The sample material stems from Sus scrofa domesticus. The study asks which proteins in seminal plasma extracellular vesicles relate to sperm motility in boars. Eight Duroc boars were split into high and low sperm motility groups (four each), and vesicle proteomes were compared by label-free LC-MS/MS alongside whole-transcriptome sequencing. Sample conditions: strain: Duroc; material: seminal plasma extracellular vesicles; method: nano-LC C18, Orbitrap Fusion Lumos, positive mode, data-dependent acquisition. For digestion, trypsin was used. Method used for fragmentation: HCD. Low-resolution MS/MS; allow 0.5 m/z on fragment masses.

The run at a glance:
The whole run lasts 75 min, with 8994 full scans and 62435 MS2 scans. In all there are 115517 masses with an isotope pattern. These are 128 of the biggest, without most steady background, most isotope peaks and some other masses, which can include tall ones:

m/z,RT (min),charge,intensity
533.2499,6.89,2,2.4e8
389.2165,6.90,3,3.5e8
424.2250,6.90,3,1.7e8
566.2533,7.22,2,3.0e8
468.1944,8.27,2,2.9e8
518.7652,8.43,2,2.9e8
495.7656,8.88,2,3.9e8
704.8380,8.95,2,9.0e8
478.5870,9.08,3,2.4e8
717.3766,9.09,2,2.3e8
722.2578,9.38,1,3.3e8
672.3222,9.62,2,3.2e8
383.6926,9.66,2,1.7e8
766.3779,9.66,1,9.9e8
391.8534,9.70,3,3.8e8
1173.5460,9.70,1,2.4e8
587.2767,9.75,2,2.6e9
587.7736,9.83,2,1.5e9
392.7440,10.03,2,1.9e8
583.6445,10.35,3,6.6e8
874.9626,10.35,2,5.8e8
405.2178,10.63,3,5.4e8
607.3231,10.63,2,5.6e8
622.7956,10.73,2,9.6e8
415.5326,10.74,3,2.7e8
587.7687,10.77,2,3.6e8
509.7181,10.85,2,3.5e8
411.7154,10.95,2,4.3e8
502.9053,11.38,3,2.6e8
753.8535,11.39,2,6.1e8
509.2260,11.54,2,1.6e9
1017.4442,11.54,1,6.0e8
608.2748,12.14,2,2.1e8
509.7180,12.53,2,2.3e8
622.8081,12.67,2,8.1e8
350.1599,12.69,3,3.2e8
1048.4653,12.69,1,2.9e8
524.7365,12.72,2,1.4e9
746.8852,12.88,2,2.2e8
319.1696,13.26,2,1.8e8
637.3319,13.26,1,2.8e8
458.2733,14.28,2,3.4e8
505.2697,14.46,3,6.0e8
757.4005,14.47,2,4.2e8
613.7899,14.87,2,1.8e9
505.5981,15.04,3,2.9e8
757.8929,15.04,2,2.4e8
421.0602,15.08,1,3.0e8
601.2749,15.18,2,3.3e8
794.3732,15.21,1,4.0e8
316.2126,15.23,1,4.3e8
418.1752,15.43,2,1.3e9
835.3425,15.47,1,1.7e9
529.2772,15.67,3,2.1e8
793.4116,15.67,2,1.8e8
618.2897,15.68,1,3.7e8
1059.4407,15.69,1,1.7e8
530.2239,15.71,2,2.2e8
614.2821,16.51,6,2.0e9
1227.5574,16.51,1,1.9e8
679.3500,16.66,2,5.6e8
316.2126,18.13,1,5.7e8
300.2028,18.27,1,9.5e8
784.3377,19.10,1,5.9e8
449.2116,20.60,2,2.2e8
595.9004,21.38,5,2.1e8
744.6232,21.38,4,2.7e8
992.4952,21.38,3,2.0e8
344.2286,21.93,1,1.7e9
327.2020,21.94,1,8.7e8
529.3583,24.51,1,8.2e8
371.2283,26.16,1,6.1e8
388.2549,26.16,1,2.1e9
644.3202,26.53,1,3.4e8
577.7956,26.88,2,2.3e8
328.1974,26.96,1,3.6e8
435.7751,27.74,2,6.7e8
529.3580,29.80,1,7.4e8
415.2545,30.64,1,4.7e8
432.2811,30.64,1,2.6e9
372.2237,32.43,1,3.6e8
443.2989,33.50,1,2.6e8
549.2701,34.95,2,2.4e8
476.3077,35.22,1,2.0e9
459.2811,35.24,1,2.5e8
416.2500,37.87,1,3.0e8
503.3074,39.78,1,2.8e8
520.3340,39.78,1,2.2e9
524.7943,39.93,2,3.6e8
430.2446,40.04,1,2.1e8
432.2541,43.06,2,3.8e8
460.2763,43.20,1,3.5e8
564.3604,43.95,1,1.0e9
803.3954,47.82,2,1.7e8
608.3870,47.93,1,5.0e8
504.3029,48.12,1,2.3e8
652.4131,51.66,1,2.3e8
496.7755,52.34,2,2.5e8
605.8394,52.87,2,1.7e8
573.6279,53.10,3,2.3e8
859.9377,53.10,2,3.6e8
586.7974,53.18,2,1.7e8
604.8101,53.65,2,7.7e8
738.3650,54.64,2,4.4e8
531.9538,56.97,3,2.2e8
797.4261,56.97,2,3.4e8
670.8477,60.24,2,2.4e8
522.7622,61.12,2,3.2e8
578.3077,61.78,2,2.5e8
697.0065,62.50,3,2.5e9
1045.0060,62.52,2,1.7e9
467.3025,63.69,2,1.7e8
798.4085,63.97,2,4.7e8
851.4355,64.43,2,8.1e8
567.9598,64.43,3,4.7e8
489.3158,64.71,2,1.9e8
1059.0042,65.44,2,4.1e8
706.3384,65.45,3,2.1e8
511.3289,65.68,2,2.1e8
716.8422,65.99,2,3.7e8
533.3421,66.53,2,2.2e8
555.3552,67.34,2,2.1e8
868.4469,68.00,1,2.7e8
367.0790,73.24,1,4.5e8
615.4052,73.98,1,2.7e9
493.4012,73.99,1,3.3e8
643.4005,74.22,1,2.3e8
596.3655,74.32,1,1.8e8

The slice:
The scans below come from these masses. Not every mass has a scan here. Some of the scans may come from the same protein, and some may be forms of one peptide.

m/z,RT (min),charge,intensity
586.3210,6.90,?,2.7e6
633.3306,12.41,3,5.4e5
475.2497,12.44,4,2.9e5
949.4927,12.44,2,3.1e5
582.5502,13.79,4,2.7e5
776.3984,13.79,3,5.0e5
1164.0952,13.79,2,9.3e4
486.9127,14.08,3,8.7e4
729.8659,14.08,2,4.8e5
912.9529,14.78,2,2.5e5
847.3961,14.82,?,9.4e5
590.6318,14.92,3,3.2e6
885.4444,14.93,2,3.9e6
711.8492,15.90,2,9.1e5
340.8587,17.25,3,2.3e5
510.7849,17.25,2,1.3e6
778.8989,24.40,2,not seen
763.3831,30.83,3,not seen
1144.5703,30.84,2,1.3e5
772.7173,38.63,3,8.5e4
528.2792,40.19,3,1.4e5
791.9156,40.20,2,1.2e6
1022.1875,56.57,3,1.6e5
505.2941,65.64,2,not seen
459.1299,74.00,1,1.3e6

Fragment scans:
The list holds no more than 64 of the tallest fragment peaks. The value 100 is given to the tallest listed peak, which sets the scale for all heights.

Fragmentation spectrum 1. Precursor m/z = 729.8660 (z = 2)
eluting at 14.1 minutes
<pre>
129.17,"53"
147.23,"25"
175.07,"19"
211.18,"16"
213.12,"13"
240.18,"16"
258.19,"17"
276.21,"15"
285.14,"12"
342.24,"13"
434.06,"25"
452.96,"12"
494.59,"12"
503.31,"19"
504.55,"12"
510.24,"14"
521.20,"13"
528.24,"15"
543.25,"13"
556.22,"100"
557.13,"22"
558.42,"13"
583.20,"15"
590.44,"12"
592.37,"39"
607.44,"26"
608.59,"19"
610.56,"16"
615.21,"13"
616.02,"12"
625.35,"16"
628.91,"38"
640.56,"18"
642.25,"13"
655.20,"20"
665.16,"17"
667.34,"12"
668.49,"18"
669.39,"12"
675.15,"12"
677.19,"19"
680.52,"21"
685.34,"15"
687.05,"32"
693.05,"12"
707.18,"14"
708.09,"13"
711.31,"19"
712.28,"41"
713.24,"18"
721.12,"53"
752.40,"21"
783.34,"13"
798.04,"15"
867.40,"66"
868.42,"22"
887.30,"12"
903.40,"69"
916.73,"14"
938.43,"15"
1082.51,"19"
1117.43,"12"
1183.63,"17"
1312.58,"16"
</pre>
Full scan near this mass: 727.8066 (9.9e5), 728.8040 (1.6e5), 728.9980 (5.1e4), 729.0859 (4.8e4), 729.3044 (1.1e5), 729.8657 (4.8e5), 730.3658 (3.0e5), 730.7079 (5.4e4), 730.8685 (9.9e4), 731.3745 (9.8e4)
Fragment matches: 556.22: b6; 903.40: y9; 867.40: b9; 721.12: prec-H2O^2; 129.17: y1-H2O; 592.37: y6; 147.23: y1; 557.13: b6+i; 868.42: b9+i; 752.40: b8; 1082.51: b12; 1183.63: b13; 625.35: a7; 1312.58: b14; 938.43: b10; 528.24: a6; 276.21: y2; 707.18: y7; 521.20: y5; 342.24: b4; 1117.43: y11
What it could be:
1) GGARVDPVDASGTEK, 99%
Source protein: 4-trimethylaminobutyraldehyde dehydrogenase (ALDH9A1, Q29228)

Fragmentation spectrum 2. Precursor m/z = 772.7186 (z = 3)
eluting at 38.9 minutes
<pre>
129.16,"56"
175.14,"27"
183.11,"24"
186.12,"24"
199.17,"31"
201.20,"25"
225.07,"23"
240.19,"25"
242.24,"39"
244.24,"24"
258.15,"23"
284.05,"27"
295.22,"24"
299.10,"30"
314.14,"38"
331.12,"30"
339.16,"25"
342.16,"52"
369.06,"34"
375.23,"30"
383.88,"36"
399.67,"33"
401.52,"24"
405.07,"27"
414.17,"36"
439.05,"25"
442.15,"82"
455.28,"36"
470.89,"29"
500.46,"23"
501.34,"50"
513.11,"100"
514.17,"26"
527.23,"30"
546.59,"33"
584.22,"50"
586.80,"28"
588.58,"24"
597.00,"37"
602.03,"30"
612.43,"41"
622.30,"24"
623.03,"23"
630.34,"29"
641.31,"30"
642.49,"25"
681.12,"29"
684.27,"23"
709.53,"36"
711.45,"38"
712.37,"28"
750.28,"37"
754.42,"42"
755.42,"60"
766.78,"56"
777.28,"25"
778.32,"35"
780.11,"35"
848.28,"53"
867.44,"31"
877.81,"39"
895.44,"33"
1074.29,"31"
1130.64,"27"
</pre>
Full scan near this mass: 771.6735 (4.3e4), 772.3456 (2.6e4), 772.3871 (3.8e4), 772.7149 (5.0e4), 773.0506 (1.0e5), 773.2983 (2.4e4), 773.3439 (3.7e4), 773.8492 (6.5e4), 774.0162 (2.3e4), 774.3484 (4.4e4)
Fragment matches: -
What it could be: unidentified

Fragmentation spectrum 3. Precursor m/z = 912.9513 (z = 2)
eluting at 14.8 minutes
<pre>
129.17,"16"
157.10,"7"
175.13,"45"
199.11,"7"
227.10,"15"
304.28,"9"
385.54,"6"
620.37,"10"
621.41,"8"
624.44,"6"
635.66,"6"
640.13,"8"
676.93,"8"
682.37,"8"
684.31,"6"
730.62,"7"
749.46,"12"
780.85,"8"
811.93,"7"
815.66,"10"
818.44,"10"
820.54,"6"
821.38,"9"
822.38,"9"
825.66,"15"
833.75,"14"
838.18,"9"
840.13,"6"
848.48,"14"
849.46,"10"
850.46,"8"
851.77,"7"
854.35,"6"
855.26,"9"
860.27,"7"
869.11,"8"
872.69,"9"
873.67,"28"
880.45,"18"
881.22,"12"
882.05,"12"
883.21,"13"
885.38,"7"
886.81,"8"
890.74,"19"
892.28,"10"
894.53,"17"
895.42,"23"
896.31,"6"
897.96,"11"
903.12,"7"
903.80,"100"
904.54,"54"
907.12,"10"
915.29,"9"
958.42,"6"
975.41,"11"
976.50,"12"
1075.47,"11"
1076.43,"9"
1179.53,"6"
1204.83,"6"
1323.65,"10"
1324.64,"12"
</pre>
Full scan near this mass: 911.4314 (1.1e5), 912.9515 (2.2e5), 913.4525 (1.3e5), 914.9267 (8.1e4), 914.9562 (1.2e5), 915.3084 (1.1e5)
Fragment matches: 903.80: prec-H2O^2; 175.13: y1; 825.66: b16^2; 833.75: y15^2; 749.46: y6; 1075.47: b11; 975.41: y8; 620.37: y5; 1323.65: y12; 1076.43: b11+i; 304.28: y2; 157.10: y1-H2O; 860.27: y7-H2O; 1179.53: y10; 958.42: y8-NH3; 684.31: b8-H2O
What it could be:
1) ASSRVSGGFPEETSKER at M+1, 99%
Source protein: Syntaxin-7 (A0A8D0UG39)

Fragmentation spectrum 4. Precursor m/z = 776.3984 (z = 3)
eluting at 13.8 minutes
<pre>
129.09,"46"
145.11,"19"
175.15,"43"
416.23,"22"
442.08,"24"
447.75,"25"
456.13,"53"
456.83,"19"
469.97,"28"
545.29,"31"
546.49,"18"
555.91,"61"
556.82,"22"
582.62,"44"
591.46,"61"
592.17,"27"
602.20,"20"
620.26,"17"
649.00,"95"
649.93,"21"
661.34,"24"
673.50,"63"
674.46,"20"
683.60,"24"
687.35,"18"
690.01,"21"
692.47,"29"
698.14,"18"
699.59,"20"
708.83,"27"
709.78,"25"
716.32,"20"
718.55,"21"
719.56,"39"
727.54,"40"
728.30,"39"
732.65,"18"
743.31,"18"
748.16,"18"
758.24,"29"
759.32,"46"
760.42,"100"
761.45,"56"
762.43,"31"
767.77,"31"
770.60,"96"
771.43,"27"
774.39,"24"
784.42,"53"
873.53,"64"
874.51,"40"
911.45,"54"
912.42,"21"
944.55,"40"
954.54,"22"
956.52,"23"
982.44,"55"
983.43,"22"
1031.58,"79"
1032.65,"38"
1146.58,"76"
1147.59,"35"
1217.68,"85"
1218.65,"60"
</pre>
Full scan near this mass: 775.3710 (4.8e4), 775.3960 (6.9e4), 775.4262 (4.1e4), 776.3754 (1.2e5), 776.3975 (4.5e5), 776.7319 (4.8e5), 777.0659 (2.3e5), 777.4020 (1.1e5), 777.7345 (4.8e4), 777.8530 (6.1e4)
Fragment matches: 760.42: y6; 770.60: prec-H2O^3; 649.00: b12^2; 1217.68: y11; 1031.58: y9; 1146.58: y10; 873.53: y7; 673.50: y12^2 or y5; 591.46: b11^2; 555.91: b10^2; 1218.65: y11+i; 761.45: y6+i; 982.44: b9; 911.45: b8; 784.42: b15^2; 175.15: y1; 874.51: y7+i; 944.55: y8; 1032.65: y9+i; 1147.59: y10+i; 545.29: y4; 692.47: b13^2; 708.83: y13^2; 774.39: b7; 683.60: b13-H2O^2; 956.52: b18^2; 954.54: a9 or y17-H2O^2; 983.43: b9+i; 416.23: y3; 912.42: b8+i; 145.11: a2; 687.35: b6
What it could be:
1) TAQTRESHAKADSAISQEQLR, 99%
Source protein: Protein kinase C and casein kinase substrate in neurons 3 (PACSIN3, A0A4X1VLI6)

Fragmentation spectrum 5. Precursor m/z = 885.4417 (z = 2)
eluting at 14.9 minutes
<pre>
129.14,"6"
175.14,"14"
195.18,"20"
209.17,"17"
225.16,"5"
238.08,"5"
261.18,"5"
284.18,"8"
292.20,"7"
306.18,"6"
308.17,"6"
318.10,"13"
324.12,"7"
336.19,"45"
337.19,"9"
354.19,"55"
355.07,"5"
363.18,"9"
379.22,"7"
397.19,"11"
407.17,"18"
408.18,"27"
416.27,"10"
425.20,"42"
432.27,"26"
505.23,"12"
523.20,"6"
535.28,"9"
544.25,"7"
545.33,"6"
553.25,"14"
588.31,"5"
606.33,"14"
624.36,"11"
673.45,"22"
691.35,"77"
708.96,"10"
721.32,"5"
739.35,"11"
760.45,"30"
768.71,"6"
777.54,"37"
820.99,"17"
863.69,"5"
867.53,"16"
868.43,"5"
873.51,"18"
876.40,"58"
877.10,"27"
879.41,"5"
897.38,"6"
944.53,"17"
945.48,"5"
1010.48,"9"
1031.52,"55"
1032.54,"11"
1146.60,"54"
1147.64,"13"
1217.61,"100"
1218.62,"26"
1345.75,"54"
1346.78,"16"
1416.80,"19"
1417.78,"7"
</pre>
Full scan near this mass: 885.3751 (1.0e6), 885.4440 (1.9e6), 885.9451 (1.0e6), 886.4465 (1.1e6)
Against scan 4, this peptide measures about 557.30 Da lighter. The peaks in common include scan 4's y4, y6, y7, y8, y9, y10, y11 and y13^2. Moved by the same mass: that scan's b8 to 354.19 (b3 here), b9 to 425.20 (b4 here).
Fragment matches: 1217.61: y11; 876.40: prec-H2O^2; 354.19: b3; 1031.52: y9; 1345.75: y12; 1146.60: y10; 336.19: b3-H2O; 425.20: b4; 777.54: y14^2; 760.45: y6; 408.18: b4-NH3; 1218.62: y11+i; 673.45: y5; 1416.80: y13; 407.17: b4-H2O; 873.51: y7; 820.99: y15^2; 944.53: y8; 1346.78: y12+i; 553.25: b5; 175.14: y1; 606.33: b6-H2O; 1147.64: y10+i; 739.35: b7; 1032.54: y9+i; 624.36: b6; 397.19: a4; 416.27: y3; 708.96: y13^2; 535.28: b5-H2O; 1010.48: b10; 1417.78: y13+i; 545.33: y4; 897.38: b9; 879.41: b9-H2O; 721.32: b7-H2O; 355.07: b3+i; 945.48: y8+i
What it could be:
1) ESHAKADSAISQEQLR, 99%
Source protein: Protein kinase C and casein kinase substrate in neurons 3 (PACSIN3, A0A4X1VLI6)

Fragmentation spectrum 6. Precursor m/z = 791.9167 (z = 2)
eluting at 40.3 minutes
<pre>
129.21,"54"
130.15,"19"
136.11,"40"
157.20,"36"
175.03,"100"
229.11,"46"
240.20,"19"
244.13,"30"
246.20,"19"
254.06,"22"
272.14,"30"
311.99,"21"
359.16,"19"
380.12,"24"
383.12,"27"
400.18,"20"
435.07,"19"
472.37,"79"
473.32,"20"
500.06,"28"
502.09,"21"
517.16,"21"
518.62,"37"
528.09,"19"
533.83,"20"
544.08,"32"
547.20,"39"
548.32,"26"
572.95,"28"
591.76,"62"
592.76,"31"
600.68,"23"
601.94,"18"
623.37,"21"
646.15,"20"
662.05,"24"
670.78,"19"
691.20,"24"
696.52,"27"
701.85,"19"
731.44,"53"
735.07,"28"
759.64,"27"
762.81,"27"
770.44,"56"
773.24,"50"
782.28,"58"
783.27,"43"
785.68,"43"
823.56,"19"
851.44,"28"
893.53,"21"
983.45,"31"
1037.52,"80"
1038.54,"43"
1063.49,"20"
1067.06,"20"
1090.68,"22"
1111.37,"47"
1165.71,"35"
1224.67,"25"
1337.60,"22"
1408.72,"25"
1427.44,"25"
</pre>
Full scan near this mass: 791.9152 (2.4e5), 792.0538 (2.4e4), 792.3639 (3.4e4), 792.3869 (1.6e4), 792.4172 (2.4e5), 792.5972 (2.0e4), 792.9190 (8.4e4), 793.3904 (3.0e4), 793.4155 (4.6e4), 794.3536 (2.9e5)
Fragment matches: 175.03: y1; 472.37: y4; 591.76: y10^2; 782.28: b7; 1111.37: b10; 157.20: a2 or y1-H2O; 272.14: b3; 244.13: a3; 383.12: b4-H2O; 1408.72: b13; 1224.67: b11; 1337.60: b12; 254.06: b3-H2O; 473.32: y4+i; 359.16: y3; 528.09: y9^2; 246.20: y2
What it could be:
1) (ac)-AASEQPRAEELLAR, 98%
Source protein: Galactokinase (GALK1, A0A5G2QDU1)

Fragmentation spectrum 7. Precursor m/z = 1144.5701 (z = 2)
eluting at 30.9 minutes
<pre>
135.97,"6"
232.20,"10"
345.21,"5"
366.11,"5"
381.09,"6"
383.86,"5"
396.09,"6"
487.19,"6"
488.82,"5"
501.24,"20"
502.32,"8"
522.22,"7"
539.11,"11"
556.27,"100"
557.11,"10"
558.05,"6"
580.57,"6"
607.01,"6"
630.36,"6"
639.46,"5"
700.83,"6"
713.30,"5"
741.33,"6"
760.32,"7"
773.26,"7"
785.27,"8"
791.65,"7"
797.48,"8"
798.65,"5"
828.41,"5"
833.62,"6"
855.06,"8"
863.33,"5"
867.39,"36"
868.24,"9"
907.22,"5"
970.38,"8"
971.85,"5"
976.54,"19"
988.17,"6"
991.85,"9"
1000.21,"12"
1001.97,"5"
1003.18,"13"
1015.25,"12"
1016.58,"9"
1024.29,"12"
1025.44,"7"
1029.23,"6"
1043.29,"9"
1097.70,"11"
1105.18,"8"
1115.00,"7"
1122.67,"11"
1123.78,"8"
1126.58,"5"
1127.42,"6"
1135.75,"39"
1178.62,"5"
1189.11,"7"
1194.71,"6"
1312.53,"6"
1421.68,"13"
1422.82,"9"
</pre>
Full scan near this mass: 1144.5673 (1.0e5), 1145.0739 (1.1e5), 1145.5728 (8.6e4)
Against scan 1, the neutral mass is about 829.41 Da heavier. The peaks in common include scan 1's b6, b9 and b14. Shifted by that mass: scan 1's y1 to 976.54 (y9 here), y6 to 1421.68 (y14 here).
Fragment matches: 556.27: b6; 1135.75: prec-H2O^2; 867.39: b9; 501.24: y5; 976.54: y9; 1421.68: y14; 539.11: b6-NH3; 232.20: y2; 557.11: b6+i; 1422.82: y14+i; 1043.29: y20-H2O^2; 868.24: b9+i; 502.32: y5+i; 760.32: y7-NH3; 1025.44: b11; 1312.53: b14; 630.36: y6
What it could be:
1) GGARVDPVDASGTEKAFEPATGR, 90%
Source protein: 4-trimethylaminobutyraldehyde dehydrogenase (ALDH9A1, Q29228)

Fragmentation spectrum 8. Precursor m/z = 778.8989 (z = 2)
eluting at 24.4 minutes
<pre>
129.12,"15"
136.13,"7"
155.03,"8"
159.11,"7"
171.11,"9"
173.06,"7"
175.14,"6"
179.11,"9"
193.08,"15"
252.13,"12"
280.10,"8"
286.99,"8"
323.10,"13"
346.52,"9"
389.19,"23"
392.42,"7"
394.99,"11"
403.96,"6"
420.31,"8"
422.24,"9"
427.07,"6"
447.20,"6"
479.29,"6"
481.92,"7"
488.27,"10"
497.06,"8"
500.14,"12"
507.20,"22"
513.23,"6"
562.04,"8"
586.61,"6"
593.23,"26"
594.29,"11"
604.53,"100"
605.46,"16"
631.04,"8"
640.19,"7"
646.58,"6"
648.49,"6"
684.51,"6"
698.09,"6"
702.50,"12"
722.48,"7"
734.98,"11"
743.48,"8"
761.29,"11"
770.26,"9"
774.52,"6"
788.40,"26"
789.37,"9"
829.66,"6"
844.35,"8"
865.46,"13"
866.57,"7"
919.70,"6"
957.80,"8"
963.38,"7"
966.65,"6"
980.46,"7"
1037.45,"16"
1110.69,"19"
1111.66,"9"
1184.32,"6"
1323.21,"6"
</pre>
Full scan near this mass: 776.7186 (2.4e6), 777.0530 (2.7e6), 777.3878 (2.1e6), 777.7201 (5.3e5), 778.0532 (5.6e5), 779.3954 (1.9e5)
Fragment matches: 604.53: y12^2; 788.40: y7; 507.20: y10^2; 1110.69: y11; 193.08: a2; 394.99: y7^2; 1111.66: y11+i; 789.37: y7+i; 497.06: y4; 136.13: immonium Y; 963.38: b10; 447.20: b4; 175.14: y1; 479.29: y4-H2O; 698.09: b7
What it could be:
1) GYEPPGPAPPPPPQR, 99%
Source protein: Afadin (AFDN, A0A286ZM64)

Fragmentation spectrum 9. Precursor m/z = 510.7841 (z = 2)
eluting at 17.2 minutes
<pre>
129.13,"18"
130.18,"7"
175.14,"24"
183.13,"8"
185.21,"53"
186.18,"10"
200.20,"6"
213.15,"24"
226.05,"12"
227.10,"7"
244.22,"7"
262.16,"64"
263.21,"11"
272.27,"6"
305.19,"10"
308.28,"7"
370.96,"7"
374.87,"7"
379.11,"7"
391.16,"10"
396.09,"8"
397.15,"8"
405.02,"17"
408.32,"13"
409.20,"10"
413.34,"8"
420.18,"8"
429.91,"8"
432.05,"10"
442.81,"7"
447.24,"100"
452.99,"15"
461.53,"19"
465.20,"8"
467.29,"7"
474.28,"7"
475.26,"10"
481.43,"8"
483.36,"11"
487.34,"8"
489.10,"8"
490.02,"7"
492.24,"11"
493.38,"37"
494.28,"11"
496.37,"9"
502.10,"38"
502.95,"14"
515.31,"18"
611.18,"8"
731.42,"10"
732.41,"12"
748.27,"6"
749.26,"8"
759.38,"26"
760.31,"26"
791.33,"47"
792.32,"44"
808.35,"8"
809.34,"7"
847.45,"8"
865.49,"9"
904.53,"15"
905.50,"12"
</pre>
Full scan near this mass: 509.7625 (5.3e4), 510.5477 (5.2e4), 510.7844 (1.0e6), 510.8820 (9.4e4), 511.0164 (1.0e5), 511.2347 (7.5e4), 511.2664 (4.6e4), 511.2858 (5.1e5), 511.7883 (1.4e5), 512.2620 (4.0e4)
Fragment matches: 262.16: y2; 185.21: a2; 502.10: prec-H2O^2; 759.38: b7; 175.14: y1; 213.15: b2; 461.53: y8^2; 405.02: y7^2; 904.53: y8-NH3; 391.16: y3; 808.35: y7; 474.28: b5; 244.22: y2-H2O
What it could be:
1) VLGGFRESR, 99%
Source protein: Protein kinase C and casein kinase substrate in neurons 3 (PACSIN3, A0A4X1VLI6)

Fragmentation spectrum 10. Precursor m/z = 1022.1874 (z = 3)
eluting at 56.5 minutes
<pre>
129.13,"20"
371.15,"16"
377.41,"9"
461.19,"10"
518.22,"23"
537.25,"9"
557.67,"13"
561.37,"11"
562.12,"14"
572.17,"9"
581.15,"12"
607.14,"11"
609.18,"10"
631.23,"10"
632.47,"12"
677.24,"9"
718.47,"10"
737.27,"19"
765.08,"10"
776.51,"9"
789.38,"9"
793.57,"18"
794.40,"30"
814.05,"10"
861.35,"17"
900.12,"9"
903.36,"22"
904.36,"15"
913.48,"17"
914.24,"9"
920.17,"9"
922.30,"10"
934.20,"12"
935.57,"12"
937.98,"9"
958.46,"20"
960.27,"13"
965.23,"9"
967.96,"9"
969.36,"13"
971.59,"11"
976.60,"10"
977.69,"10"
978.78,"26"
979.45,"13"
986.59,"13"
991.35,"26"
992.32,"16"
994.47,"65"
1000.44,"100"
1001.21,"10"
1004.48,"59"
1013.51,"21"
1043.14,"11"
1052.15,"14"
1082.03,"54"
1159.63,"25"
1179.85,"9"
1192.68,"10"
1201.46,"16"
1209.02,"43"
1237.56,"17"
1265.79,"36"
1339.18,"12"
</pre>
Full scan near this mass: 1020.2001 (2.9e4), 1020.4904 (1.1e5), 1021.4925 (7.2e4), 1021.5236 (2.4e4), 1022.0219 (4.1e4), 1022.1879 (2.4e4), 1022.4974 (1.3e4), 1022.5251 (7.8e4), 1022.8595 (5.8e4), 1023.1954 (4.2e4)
Fragment matches: -
What it could be: not identified

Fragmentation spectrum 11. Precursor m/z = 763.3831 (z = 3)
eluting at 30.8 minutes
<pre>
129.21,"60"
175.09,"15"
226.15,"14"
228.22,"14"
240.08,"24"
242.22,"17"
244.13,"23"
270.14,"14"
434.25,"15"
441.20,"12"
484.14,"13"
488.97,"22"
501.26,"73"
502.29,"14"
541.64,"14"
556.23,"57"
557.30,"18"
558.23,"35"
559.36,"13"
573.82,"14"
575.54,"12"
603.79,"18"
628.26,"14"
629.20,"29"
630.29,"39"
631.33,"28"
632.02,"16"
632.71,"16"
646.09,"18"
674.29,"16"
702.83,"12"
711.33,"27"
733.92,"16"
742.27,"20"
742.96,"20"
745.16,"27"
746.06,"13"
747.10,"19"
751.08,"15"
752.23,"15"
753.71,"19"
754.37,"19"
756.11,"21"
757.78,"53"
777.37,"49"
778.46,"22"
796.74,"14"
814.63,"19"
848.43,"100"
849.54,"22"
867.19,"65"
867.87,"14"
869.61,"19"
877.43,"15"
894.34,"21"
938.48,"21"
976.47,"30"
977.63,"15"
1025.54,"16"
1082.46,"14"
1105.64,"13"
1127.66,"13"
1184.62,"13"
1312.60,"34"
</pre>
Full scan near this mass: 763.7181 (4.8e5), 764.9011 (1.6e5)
Same neutral mass as scan 7, at another charge and at about the same time. The peaks in common include that scan's b6, b11, b14, y5, y6 and y9.
Fragment matches: 848.43: y8; 501.26: y5; 867.19: y17^2; 556.23: b6; 777.37: y7; 630.29: y6; 1312.60: b14; 976.47: y9; 711.33: y14^2; 849.54: y8+i; 778.46: y7+i; 488.97: y9^2; 938.48: b10; 894.34: b18^2; 557.30: b6+i; 603.79: y11^2; 1025.54: b11; 434.25: b9^2; 175.09: y1; 977.63: y9+i; 502.29: y5+i; 1082.46: b12; 541.64: b12^2; 1105.64: y10; 441.20: b5
What it could be:
1) GGARVDPVDASGTEKAFEPATGR, 99%
Source protein: 4-trimethylaminobutyraldehyde dehydrogenase (ALDH9A1, Q29228)

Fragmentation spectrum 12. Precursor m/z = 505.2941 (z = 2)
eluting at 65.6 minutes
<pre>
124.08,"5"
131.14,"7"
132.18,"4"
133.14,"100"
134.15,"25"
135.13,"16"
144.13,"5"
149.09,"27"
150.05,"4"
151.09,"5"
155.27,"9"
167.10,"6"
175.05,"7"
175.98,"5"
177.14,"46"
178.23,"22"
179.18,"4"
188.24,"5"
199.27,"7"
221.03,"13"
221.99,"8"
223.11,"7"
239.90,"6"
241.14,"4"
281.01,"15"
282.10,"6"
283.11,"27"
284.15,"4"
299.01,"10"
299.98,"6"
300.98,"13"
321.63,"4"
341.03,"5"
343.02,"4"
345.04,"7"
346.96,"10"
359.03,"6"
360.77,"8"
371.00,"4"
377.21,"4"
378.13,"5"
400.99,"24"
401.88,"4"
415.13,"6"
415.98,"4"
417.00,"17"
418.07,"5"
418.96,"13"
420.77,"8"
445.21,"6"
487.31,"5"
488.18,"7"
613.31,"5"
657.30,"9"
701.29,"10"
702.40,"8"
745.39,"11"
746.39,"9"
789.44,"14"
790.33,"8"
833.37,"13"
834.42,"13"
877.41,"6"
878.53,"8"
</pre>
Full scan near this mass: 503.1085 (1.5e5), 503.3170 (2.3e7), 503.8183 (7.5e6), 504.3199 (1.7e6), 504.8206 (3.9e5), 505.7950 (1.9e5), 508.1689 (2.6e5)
Fragment matches: -
What it could be: no peptide assigned

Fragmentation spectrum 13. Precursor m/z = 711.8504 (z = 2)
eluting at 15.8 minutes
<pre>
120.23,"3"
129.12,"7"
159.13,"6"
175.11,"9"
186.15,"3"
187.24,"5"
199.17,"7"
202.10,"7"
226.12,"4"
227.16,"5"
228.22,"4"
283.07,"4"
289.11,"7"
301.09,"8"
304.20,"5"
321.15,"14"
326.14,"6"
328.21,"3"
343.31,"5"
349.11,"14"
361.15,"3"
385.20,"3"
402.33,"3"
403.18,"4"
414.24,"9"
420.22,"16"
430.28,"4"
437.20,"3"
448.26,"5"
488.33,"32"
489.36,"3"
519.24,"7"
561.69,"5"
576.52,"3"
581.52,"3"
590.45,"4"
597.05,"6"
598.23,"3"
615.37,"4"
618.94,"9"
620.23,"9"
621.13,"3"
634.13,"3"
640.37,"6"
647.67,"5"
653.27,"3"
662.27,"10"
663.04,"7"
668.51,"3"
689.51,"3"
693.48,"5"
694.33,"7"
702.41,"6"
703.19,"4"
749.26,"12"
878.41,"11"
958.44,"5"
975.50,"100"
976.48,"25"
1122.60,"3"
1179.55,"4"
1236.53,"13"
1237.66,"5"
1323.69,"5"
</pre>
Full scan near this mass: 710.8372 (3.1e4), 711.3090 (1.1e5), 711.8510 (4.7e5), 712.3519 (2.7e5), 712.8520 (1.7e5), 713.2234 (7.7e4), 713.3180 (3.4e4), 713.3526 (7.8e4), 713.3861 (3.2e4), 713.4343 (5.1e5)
Fragment matches: 975.50: y8; 488.33: y8^2; 976.48: y8+i; 420.22: a5; 1236.53: y11; 749.26: y6; 878.41: y7; 662.27: y12^2; 414.24: y3-H2O; 618.94: y11^2; 175.11: y1; 620.23: y5; 301.09: b4; 519.24: y4; 159.13: a2; 1237.66: y11+i; 958.44: y8-NH3; 561.69: y9^2; 304.20: y2; 1323.69: y12; 448.26: b5; 226.12: b3-H2O; 1179.55: y10; 430.28: b5-H2O; 283.07: b4-H2O; 1122.60: y9; 621.13: y5+i
What it could be:
1) VSGGFPEETSKER, 99%
Source protein: Syntaxin-7 (A0A8D0UG39)

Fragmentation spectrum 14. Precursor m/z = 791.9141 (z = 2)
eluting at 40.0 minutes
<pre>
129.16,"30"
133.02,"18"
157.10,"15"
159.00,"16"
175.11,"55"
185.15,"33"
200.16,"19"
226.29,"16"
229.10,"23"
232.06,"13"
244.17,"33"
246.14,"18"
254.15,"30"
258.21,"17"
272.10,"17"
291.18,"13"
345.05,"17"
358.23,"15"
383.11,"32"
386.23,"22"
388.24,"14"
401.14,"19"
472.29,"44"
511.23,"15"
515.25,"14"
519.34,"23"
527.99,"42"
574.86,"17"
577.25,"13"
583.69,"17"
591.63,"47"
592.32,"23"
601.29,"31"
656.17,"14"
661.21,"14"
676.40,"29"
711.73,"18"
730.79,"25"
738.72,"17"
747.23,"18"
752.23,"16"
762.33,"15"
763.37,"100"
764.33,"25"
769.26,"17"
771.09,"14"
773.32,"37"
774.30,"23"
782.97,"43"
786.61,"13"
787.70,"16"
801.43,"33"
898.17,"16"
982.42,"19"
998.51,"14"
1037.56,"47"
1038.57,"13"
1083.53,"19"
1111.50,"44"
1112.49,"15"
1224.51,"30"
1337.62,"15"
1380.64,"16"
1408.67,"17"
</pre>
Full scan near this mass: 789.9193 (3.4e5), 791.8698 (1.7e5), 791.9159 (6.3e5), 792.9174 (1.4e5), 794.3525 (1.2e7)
Same precursor as scan 6 and at about the same time. Shared peaks include that scan's b11, b12, b13, y1, y2, y4, y9^2 and y10^2.
Fragment matches: 175.11: y1; 1037.56: y9-NH3; 591.63: y10^2; 472.29: y4; 1111.50: b10; 782.97: prec-H2O^2; 527.99: y9^2; 244.17: a3; 185.15: b2; 801.43: y7; 383.11: b4-H2O; 601.29: y5; 1224.51: b11; 254.15: b3-H2O; 229.10: y2-NH3; 1083.53: a10; 401.14: b4; 982.42: b9; 246.14: y2; 1408.67: b13; 272.10: b3; 511.23: b5-H2O; 1112.49: b10+i; 157.10: a2 or y1-H2O; 1337.62: b12; 1038.57: y9-NH3+i
What it could be:
1) (ac)-AASEQPRAEELLAR, 99%
Source protein: Galactokinase (GALK1, A0A5G2QDU1)

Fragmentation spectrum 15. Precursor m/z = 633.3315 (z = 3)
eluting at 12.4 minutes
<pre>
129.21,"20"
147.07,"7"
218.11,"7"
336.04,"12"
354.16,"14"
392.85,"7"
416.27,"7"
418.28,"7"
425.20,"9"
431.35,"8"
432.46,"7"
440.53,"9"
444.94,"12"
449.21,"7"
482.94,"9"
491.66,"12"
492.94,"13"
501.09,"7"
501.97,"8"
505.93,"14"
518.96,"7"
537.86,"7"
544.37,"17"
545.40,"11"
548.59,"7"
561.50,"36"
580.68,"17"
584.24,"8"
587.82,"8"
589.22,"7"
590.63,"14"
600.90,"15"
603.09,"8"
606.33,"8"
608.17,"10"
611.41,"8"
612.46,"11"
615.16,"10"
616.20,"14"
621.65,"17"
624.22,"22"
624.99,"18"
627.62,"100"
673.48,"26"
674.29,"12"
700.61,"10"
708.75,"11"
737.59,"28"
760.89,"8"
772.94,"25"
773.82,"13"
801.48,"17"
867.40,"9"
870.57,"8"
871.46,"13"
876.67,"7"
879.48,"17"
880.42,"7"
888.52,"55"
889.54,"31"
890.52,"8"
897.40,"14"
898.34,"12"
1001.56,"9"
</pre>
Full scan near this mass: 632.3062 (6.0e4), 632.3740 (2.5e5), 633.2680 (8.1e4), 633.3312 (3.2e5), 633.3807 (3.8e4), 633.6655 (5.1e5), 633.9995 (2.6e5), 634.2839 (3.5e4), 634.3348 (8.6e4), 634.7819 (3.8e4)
Against scan 5, the neutral mass is about 128.10 Da heavier. Shared peaks include that scan's b3, b4, b6 and b9. Moved by the same mass, divided by the ion's charge: that scan's y3 to 544.37 (y4 here), y5 to 801.48 (y6 here), y6 to 888.52 (y7 here), y7 to 1001.56 (y8 here), y13^2 to 772.94 (y14^2 here).
Fragment matches: 627.62: prec-H2O^3; 888.52: y7; 561.50: y15^3; 889.54: y7+i; 737.59: y13^2; 673.48: y5 or y12^2; 772.94: y14^2; 624.22: b6; 580.68: y10^2; 801.48: y6; 544.37: y4; 897.40: b9; 505.93: b10^2; 354.16: b3; 590.63: y16^3; 871.46: y7-NH3; 444.94: y7^2; 425.20: b4; 1001.56: y8; 867.40: b16-H2O^2; 606.33: b6-H2O; 147.07: y1; 416.27: y3
What it could be:
1) ESHAKADSAISQEQLRK, 99%
Source protein: Protein kinase C and casein kinase substrate in neurons 3 (PACSIN3, A0A4X1VLI6)

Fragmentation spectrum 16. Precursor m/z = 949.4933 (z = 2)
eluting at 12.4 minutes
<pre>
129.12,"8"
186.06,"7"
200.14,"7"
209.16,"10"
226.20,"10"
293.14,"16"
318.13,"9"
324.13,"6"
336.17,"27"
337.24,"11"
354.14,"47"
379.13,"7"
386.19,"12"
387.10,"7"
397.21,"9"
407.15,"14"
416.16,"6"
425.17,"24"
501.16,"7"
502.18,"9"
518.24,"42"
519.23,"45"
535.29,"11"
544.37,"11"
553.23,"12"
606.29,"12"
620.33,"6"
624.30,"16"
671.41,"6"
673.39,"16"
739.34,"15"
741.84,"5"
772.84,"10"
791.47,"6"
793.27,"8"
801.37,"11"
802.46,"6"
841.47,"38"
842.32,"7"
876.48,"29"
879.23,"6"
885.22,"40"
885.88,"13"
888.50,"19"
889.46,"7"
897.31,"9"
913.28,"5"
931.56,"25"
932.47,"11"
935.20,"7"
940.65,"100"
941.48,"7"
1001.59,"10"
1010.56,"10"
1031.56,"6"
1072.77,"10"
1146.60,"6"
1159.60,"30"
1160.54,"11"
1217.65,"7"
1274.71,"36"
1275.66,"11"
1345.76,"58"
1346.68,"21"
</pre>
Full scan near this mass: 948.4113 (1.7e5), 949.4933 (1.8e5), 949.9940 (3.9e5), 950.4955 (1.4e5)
Same neutral mass as scan 15, in a different charge state and at about the same time. The peaks in common include that scan's b6, b9, y3, y4, y6, y7, y8 and y14^2.
Fragment matches: 940.65: prec-H2O^2; 1345.76: y12; 354.14: b3; 885.22: y16^2; 841.47: y15^2; 1274.71: y11; 1159.60: y10; 336.17: b3-H2O; 425.17: b4; 1346.68: y12+i; 888.50: y7; 673.39: y5; 624.30: b6; 739.34: b7; 407.15: b4-H2O; 606.29: b6-H2O; 553.23: b5; 1160.54: y10+i; 801.37: y6; 535.29: b5-H2O; 1275.66: y11+i; 544.37: y4; 1072.77: y9; 1001.59: y8; 1010.56: b10; 772.84: y14^2; 897.31: b9; 397.21: a4; 129.12: y1-H2O; 889.46: y7+i; 501.16: y8^2; 802.46: y6+i; 416.16: y3; 741.84: b14^2
What it could be:
1) ESHAKADSAISQEQLRK, 99%
Source protein: Protein kinase C and casein kinase substrate in neurons 3 (PACSIN3, A0A4X1VLI6)

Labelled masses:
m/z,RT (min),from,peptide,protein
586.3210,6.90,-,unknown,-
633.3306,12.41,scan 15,ESHAKADSAISQEQLRK,PACSIN3
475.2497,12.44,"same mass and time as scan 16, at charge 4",ESHAKADSAISQEQLRK,PACSIN3
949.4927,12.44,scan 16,ESHAKADSAISQEQLRK,PACSIN3
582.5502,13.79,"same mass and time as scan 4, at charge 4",TAQTRESHAKADSAISQEQLR,PACSIN3
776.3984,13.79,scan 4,TAQTRESHAKADSAISQEQLR,PACSIN3
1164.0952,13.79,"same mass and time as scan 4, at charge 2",TAQTRESHAKADSAISQEQLR,PACSIN3
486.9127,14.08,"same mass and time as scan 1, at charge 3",GGARVDPVDASGTEK,ALDH9A1
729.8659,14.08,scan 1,GGARVDPVDASGTEK,ALDH9A1
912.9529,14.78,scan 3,ASSRVSGGFPEETSKER at M+1,Syntaxin-7 (A0A8D0UG39)
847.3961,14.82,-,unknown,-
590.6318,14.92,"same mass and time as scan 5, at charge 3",ESHAKADSAISQEQLR,PACSIN3
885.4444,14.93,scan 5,ESHAKADSAISQEQLR,PACSIN3
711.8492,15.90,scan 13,VSGGFPEETSKER,Syntaxin-7 (A0A8D0UG39)
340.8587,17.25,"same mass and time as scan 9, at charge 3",VLGGFRESR,PACSIN3
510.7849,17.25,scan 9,VLGGFRESR,PACSIN3
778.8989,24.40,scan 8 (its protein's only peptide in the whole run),GYEPPGPAPPPPPQR,AFDN (rests on one peptide)
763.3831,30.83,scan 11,GGARVDPVDASGTEKAFEPATGR,ALDH9A1
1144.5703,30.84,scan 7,GGARVDPVDASGTEKAFEPATGR,ALDH9A1
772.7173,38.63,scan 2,unknown,-
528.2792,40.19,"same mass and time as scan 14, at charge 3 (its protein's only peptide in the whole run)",(ac)-AASEQPRAEELLAR,GALK1 (rests on one peptide)
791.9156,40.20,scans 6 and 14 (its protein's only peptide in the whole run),(ac)-AASEQPRAEELLAR,GALK1 (rests on one peptide)
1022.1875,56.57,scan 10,unknown,-
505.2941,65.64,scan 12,unknown,-
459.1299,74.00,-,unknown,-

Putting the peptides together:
- Scans 1, 7 and 11: 2 peptides of 4-trimethylaminobutyraldehyde dehydrogenase (ALDH9A1, Q29228). These scans cover residues 16-38 of its 494 residues.
- Scans 3 and 13: 2 peptides of Syntaxin-7 (A0A8D0UG39). These scans cover residues 124-140 of its 245 residues.
- Scans 4, 5, 9, 15 and 16: 4 peptides of Protein kinase C and casein kinase substrate in neurons 3 (PACSIN3, A0A4X1VLI6). These scans cover residues 199-207 and 243-264 of its 501 residues.